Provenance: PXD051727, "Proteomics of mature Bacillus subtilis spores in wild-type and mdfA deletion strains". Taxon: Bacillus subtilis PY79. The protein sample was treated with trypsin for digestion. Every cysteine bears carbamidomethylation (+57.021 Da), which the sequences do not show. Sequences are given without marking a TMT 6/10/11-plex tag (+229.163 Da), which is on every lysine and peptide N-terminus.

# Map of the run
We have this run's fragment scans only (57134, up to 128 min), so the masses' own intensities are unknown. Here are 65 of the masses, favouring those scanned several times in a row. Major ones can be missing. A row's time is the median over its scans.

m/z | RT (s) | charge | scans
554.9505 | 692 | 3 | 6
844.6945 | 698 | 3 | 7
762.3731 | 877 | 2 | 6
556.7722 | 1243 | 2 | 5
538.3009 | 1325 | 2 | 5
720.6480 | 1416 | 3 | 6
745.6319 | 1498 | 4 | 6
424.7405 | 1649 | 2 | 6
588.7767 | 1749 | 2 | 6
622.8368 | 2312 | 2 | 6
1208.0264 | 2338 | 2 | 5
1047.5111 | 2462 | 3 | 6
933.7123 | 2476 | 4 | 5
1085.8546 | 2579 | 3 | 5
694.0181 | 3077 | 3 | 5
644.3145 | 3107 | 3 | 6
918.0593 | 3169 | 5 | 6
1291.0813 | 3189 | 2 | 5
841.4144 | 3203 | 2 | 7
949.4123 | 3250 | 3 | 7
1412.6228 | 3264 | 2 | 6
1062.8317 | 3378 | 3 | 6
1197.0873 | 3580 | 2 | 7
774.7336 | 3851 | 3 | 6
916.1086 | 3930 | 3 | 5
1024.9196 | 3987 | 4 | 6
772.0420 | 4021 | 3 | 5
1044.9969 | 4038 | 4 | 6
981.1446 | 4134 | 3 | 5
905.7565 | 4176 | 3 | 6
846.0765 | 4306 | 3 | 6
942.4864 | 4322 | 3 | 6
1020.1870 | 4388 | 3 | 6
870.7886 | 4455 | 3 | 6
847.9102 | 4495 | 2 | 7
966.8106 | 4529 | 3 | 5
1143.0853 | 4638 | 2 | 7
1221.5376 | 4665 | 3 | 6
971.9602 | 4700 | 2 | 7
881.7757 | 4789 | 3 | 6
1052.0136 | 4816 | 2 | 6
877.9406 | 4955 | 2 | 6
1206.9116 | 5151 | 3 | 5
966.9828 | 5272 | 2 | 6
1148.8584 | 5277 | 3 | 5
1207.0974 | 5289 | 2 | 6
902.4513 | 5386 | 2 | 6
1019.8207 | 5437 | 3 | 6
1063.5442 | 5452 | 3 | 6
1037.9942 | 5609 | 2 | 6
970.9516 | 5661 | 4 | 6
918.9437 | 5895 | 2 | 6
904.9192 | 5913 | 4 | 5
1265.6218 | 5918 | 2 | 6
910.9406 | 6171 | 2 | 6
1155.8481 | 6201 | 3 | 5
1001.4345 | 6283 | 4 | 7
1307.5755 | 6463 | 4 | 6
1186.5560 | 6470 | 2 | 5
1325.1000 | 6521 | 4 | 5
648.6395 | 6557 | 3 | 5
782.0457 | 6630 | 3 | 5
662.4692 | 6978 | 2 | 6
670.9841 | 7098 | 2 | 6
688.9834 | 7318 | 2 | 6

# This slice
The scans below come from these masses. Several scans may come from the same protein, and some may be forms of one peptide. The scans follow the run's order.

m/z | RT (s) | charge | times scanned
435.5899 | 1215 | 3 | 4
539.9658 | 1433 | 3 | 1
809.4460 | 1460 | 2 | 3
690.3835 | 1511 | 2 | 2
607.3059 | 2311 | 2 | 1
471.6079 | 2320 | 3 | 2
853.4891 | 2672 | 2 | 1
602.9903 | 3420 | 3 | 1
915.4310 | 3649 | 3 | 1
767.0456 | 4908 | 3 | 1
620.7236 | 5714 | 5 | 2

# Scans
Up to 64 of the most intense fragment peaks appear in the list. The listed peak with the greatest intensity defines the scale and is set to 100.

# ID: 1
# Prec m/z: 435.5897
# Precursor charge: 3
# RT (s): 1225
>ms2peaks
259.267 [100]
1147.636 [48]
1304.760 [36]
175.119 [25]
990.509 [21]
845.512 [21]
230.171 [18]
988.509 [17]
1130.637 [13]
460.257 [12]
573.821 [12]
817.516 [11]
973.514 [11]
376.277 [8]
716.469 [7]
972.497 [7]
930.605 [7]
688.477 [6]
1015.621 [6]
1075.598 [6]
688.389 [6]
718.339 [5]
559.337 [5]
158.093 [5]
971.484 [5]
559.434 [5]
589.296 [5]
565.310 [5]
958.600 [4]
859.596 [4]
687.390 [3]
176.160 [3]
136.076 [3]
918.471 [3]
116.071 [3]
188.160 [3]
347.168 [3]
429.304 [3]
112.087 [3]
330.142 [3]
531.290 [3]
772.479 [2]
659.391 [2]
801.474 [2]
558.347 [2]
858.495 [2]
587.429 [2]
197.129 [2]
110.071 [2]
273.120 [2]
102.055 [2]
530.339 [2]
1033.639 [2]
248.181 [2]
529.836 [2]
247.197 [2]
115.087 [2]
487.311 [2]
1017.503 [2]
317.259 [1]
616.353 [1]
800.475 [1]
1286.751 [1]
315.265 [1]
Fragment assignments:
mz,ion
102.055,imm. E
112.087,imm. R-NH3
158.093,y_1-NH3
175.119,y_1
230.171,whole tag
273.120,y_2-NH3
330.142,y_3-NH3
347.168,y_3
460.257,y_4
559.434,a_1
587.429,b_1
589.296,y_5
688.477,a_2
716.469,b_2
718.339,y_6
817.516,a_3
845.512,b_3
930.605,a_4
958.600,b_4
1015.621,b_5
1304.760,precursor
Candidate: KEELGDR
Confidence: 99%
Source protein: DNA-directed RNA polymerase subunit delta (rpoE, P12464)

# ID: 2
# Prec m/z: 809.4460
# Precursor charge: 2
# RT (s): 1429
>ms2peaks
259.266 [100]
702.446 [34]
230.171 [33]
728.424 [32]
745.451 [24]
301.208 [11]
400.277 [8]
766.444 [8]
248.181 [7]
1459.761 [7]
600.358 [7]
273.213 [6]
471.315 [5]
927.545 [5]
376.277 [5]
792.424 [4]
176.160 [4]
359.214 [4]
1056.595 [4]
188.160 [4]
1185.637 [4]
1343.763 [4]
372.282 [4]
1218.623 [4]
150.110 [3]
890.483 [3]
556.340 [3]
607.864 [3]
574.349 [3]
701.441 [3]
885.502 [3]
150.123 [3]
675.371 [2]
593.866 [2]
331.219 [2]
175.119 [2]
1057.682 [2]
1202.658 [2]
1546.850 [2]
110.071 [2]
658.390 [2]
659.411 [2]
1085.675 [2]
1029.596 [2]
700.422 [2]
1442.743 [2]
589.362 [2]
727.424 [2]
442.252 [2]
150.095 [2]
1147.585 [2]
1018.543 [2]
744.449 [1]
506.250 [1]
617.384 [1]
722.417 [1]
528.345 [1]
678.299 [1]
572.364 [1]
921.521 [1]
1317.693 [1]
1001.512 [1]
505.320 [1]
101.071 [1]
Fragment assignments:
mz,ion
101.071,imm. Q
230.171,whole tag
273.213,a_1
301.208,b_1
372.282,a_2
400.277,b_2
471.315,b_3
572.364,a_4
600.358,b_4
607.864,b_7++
700.422,a_5
728.424,b_5
890.483,y_6
1001.512,y_7-NH3
1018.543,y_7
1057.682,a_6
1085.675,b_6
1147.585,y_8
1218.623,y_9
1317.693,y_10
1343.763,b_8
Candidate: AVAEQKEEQGA
Confidence: 99%
Source protein: Large ribosomal subunit protein uL10 (rplJ, P42923)

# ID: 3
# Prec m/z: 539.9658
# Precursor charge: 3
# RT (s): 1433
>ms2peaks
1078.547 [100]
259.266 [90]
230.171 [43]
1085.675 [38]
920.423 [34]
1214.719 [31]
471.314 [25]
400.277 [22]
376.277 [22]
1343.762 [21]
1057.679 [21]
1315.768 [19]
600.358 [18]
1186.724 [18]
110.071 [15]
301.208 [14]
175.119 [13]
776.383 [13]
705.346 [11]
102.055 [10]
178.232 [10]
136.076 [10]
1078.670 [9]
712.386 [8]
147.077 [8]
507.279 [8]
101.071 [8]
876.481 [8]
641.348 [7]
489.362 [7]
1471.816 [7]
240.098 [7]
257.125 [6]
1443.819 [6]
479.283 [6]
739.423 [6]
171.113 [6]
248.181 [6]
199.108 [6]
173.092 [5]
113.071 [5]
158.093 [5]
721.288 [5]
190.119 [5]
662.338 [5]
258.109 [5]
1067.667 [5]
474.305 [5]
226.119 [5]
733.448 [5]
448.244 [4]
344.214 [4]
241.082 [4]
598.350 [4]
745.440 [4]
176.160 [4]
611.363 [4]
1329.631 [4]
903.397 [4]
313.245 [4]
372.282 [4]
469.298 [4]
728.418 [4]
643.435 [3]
Same neutral mass as scan 2, at another charge and at about the same time. Recurring here: scan 2's b_1, b_2, b_3, b_4, b_5, b_6 and b_8.
Fragment assignments:
mz,ion
101.071,imm. Q
102.055,imm. E
147.077,y_2
230.171,whole tag
257.125,y_3-H2O
258.109,y_3-NH3
301.208,b_1
372.282,a_2
400.277,b_2
471.314,b_3
600.358,b_4
728.418,b_5
1057.679,a_6
1067.667,b_6-H2O
1085.675,b_6
1186.724,a_7
1214.719,b_7
1315.768,a_8
1343.762,b_8
1443.819,a_9
1471.816,b_9
Candidate: AVAEQKEEQGA
Confidence: 99%
Source protein: Large ribosomal subunit protein uL10 (rplJ, P42923)

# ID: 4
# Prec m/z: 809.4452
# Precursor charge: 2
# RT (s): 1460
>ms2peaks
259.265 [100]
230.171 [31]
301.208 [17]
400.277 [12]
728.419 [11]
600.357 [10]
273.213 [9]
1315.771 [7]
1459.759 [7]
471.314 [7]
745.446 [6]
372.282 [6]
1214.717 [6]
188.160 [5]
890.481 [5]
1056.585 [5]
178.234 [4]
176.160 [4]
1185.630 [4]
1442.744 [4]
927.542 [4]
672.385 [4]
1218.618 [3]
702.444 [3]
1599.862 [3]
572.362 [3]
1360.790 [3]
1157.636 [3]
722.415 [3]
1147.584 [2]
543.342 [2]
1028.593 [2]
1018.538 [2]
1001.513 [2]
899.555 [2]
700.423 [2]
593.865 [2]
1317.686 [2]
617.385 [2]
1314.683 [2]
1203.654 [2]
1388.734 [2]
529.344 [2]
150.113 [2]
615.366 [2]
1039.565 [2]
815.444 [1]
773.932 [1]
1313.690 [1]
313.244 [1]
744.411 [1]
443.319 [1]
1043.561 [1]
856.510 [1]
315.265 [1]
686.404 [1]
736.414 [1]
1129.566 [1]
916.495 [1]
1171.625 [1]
Same neutral mass as scan 3, in a different charge state and at about the same time. Recurring here: that scan's b_1, b_2, b_3, b_4, b_5 and b_7.
Fragment assignments:
mz,ion
230.171,whole tag
273.213,a_1
301.208,b_1
372.282,a_2
400.277,b_2
443.319,a_3
471.314,b_3
543.342,b_6++
572.362,a_4
600.357,b_4
615.366,int(EQK)
672.385,b_8++
686.404,int(AEQK)
700.423,a_5
728.419,b_5
736.414,b_9++
744.411,int(EQKE)
890.481,y_6
1001.513,y_7-NH3
1018.538,y_7
1129.566,y_8-H2O
1147.584,y_8
1214.717,b_7
1218.618,y_9
1317.686,y_10
Candidate: AVAEQKEEQGA
Confidence: 99%
Source protein: Large ribosomal subunit protein uL10 (rplJ, P42923)

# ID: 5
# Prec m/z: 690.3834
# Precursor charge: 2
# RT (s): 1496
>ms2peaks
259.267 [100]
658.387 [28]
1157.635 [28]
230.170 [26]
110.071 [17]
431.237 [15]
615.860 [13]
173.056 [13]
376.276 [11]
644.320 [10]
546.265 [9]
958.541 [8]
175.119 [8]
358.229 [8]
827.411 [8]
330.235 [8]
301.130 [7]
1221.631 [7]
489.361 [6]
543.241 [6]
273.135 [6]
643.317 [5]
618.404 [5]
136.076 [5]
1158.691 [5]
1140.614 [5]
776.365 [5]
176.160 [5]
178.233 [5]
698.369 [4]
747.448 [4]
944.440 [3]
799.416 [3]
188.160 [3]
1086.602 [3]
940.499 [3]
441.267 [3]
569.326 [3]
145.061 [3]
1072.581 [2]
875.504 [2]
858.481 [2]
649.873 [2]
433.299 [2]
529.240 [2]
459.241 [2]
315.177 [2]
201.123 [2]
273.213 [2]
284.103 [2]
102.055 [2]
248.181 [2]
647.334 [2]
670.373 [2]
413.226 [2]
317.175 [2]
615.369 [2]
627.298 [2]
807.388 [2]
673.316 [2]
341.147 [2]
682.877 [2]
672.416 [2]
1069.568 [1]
Fragment assignments:
mz,ion
102.055,imm. E
230.170,whole tag
330.235,a_1
358.229,b_1
376.276,y_1
441.267,b_2-CH4SO
489.361,y_2
569.326,b_3-CH4SO
618.404,y_3
658.387,precursor-CH4SO++
698.369,b_4-CH4SO
747.448,y_4
827.411,b_5-CH4SO
858.481,y_5-NH3
875.504,y_5
940.499,b_6-CH4SO
958.541,y_6-CH4SO
Candidate: QM[+15.9949]QEELK
Confidence: 90%
Source protein: Sec translocon accessory complex subunit YrbF (yrbF, O32052)

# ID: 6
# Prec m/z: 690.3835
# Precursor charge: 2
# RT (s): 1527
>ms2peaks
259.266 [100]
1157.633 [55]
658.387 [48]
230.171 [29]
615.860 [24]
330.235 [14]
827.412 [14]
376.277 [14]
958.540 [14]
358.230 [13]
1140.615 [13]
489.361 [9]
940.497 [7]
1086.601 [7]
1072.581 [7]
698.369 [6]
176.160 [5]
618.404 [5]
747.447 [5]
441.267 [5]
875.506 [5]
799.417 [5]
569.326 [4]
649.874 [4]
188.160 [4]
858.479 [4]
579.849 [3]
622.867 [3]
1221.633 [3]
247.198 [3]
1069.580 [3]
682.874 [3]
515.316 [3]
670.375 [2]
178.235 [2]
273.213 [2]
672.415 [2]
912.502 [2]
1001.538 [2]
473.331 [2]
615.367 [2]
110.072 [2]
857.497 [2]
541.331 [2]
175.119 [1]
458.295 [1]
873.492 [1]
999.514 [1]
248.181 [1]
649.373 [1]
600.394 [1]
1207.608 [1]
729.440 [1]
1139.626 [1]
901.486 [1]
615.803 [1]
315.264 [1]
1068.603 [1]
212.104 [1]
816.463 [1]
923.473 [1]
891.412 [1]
Same precursor as scan 5. The peaks in common include scan 5's b_1, y_1, y_2, y_3, y_4 and y_5.
Fragment assignments:
mz,ion
230.171,whole tag
330.235,a_1
358.230,b_1
376.277,y_1
441.267,b_2-CH4SO
489.361,y_2
569.326,b_3-CH4SO
600.394,y_3-H2O
618.404,y_3
658.387,precursor-CH4SO++
698.369,b_4-CH4SO
729.440,y_4-H2O
747.447,y_4
827.412,b_5-CH4SO
857.497,y_5-H2O
858.479,y_5-NH3
875.506,y_5
891.412,b_5
940.497,b_6-CH4SO
958.540,y_6-CH4SO
Candidate: QM[+15.9949]QEELK
Confidence: 99%
Source protein: Sec translocon accessory complex subunit YrbF (yrbF, O32052)

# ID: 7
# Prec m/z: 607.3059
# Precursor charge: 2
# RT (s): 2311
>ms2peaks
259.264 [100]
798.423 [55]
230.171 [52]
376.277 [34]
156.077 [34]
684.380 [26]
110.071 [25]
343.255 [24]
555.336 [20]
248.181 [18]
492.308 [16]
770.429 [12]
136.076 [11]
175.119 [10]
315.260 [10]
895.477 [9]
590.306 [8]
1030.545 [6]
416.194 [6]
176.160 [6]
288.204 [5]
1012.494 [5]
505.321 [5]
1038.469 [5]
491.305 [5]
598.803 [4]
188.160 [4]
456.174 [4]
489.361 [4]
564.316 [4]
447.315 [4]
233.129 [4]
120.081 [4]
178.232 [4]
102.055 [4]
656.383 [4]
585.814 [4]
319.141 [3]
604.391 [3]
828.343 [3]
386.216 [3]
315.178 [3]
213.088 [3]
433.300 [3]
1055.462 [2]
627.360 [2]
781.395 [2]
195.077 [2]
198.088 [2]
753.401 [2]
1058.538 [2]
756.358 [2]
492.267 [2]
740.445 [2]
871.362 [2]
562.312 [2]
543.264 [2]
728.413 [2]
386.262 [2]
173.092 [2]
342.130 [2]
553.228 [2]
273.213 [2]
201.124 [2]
Fragment assignments:
mz,ion
102.055,imm. E
110.071,imm. H
136.076,imm. Y
156.077,y_1
230.171,whole tag
315.260,a_1
319.141,y_2
342.130,int(PDE)
343.255,b_1
416.194,y_3
456.174,int(PDEN)
553.228,int(PDENP)
555.336,b_3
656.383,a_4
684.380,b_4
770.429,a_5
781.395,b_5-NH3
798.423,b_5
871.362,y_7
895.477,b_6
1030.545,a_7
1058.538,b_7
Candidate: LPDENPYH
Confidence: 99%
Source protein: Putative ribonuclease-like protein YfkH (yfkH, O34437)

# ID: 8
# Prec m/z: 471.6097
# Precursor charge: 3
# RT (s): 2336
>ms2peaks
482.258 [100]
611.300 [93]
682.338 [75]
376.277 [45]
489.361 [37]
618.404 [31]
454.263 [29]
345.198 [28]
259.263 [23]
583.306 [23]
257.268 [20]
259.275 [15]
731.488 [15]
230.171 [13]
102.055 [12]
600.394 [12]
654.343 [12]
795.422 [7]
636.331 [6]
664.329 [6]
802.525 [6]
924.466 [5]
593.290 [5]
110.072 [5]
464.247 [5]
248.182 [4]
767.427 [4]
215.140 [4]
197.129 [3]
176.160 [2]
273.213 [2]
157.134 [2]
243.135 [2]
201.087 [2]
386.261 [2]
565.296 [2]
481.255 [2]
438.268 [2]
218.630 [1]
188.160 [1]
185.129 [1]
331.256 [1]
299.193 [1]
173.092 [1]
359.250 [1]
Fragment assignments:
mz,ion
102.055,imm. E
110.072,imm. H
157.134,int(AL-CO)
173.092,int(EA-CO)
185.129,int(AL)
201.087,int(EA)
215.140,int(LE-CO)
230.171,whole tag
243.135,int(LE)
345.198,b_1
359.250,y_1-NH3
376.277,y_1
454.263,a_2
464.247,b_2-H2O
482.258,b_2
489.361,y_2
583.306,a_3
593.290,b_3-H2O
600.394,y_3-H2O
611.300,b_3
618.404,y_3
654.343,a_4
664.329,b_4-H2O
682.338,b_4
731.488,y_4
767.427,a_5
795.422,b_5
802.525,y_5
924.466,b_6
Candidate: N[+0.9840]HEALEIK
Confidence: 99%
Source protein: Large ribosomal subunit protein uL10 (rplJ, P42923)

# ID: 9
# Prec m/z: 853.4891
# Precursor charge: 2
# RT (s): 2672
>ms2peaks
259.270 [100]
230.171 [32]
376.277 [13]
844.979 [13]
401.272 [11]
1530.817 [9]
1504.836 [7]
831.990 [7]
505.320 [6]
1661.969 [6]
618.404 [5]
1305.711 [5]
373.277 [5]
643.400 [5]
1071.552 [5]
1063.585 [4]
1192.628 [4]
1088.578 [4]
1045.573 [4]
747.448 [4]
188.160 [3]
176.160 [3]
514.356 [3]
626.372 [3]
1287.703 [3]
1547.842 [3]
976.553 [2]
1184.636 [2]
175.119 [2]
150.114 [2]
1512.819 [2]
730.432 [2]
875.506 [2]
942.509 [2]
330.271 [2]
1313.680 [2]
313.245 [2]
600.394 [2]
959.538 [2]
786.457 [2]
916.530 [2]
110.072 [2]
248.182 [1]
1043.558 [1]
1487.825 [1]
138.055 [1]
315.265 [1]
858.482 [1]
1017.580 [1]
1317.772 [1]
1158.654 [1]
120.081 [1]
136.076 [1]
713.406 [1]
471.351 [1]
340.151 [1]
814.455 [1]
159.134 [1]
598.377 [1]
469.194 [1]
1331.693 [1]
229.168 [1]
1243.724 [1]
Compared with scan 6, the neutral mass is about 326.21 Da heavier. Recurring here: scan 6's y_1, y_3, y_4 and y_5.
Fragment assignments:
mz,ion
230.171,whole tag
376.277,y_1
471.351,y_2-H2O
600.394,y_3-H2O
618.404,y_3
747.448,y_4
814.455,b_5-NH3
844.979,precursor-NH3++
858.482,y_5-NH3
875.506,y_5
942.509,b_6-NH3
959.538,b_6
1071.552,b_7-NH3
1088.578,b_7
1313.680,b_9-NH3
Candidate: AVRQM[+15.9949]QEELK
Confidence: 85%
Source protein: Sec translocon accessory complex subunit YrbF (yrbF, O32052)

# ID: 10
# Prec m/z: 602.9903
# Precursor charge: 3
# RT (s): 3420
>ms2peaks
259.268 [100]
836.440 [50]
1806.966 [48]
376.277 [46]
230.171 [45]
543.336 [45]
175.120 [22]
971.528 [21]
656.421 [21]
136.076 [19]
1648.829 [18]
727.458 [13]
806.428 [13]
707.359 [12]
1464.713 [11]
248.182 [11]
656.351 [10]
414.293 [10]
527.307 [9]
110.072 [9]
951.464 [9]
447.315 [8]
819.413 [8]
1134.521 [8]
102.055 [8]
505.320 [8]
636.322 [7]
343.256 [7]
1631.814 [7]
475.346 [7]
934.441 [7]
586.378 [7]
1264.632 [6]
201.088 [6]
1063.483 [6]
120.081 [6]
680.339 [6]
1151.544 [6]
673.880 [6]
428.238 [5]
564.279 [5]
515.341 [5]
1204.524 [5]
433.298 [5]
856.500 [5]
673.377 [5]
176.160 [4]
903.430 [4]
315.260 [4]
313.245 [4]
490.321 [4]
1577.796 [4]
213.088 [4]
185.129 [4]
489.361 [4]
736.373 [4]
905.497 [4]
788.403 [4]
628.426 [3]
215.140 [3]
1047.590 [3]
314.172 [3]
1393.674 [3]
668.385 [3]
Fragment assignments:
mz,ion
102.055,imm. E
136.076,imm. Y
175.120,y_1
185.129,int(IA)
201.088,int(AE)
230.171,whole tag
314.172,int(AEI)
315.260,a_1
343.256,b_1
414.293,b_2
428.238,y_3-NH3
515.341,a_3
527.307,y_4-NH3
543.336,b_3
628.426,a_4
656.351,y_5-NH3
656.421,b_4
673.377,y_5
727.458,b_5
819.413,y_6-NH3
836.440,y_6
856.500,b_6
934.441,y_7-NH3
951.464,y_7
971.528,b_7
1063.483,y_8-NH3
1134.521,y_9-NH3
1151.544,y_9
1264.632,y_10
1393.674,y_11
1464.713,y_12
1806.966,precursor
Candidate: LAEIAEDYEVNRR
Confidence: 99%
Source protein: 5-oxoprolinase subunit B (pxpB, P60495)

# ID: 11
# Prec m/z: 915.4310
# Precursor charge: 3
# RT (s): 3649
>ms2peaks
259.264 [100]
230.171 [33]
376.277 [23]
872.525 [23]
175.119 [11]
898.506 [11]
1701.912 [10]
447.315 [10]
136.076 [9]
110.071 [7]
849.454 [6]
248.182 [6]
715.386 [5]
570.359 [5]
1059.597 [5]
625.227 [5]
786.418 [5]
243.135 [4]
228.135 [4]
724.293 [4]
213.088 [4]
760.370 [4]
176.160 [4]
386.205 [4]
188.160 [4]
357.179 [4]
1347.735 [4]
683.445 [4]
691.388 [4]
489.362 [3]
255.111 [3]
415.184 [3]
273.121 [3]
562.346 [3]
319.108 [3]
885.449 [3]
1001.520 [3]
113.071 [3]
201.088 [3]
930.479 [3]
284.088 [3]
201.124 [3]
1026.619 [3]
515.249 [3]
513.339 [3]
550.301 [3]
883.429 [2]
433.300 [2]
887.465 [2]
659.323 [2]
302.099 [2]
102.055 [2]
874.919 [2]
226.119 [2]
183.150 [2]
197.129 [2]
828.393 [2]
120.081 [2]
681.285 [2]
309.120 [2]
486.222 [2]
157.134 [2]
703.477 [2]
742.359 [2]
Fragment assignments: no ion series assigned
Candidate: unassigned

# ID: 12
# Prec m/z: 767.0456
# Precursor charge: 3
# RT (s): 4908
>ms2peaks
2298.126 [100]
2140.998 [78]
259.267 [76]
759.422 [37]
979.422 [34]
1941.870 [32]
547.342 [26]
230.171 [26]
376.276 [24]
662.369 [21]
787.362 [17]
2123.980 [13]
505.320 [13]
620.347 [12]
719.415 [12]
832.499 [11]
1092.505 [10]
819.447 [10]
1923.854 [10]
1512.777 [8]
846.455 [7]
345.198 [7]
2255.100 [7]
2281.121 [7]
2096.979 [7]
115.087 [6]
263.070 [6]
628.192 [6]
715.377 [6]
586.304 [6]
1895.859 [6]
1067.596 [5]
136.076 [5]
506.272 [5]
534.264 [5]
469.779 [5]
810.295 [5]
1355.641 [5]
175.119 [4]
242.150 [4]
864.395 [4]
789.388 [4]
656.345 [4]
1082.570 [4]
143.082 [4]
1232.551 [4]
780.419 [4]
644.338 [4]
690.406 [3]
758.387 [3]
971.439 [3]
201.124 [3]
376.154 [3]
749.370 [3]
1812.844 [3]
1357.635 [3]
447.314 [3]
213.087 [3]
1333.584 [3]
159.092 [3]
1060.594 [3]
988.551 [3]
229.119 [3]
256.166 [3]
Fragment assignments:
mz,ion
136.076,imm. Y
230.171,whole tag
345.198,b_1
376.154,int(DIM[+15.9949])
376.276,y_1
505.320,y_2
586.304,b_4
620.347,y_3
719.415,y_4
749.370,b_5
832.499,y_5
864.395,b_6
979.422,b_7
1092.505,b_8
Candidate: DPGSYDDIM[+15.9949]DILVDEK
Confidence: 90%
Source protein: Putative RNase YutE (yutE, O32126)

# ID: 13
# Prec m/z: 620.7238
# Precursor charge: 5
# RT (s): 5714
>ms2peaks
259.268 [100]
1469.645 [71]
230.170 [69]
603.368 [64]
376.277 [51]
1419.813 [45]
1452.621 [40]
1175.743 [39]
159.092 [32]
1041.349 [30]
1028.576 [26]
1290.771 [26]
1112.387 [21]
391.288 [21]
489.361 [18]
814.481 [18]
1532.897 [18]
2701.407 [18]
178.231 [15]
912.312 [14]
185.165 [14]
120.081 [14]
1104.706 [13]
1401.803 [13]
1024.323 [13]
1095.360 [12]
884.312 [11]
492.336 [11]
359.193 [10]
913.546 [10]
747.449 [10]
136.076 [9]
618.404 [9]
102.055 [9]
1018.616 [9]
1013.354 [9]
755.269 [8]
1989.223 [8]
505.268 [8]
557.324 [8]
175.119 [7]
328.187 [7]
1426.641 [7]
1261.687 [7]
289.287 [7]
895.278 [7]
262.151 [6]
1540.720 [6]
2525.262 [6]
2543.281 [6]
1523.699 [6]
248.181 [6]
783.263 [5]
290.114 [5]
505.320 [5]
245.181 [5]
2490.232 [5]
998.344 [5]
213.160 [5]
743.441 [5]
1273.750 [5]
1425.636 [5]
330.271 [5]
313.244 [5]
Fragment assignments: no ion series assigned
Candidate: unassigned

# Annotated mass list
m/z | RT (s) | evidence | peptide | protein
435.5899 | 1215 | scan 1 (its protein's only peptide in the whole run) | KEELGDR | rpoE (rests on one peptide)
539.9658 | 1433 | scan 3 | AVAEQKEEQGA | rplJ
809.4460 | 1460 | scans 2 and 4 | AVAEQKEEQGA | rplJ
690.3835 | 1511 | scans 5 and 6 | QM[+15.9949]QEELK | yrbF
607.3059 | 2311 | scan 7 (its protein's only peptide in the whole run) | LPDENPYH | yfkH (rests on one peptide)
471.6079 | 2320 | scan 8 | N[+0.9840]HEALEIK | rplJ
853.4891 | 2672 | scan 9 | AVRQM[+15.9949]QEELK | yrbF
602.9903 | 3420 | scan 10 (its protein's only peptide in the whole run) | LAEIAEDYEVNRR | pxpB (rests on one peptide)
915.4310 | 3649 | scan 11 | unassigned | -
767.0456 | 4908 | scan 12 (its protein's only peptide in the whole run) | DPGSYDDIM[+15.9949]DILVDEK | yutE (rests on one peptide)
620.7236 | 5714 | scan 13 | unassigned | -

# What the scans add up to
- Scans 2, 3, 4 and 8: 2 peptides of Large ribosomal subunit protein uL10 (rplJ, P42923). These scans cover residues 102-109 and 156-166 of its 166 residues.
- Scans 5, 6 and 9: 2 peptides of Sec translocon accessory complex subunit YrbF (yrbF, O32052). These scans cover residues 33-42 of its 89 residues.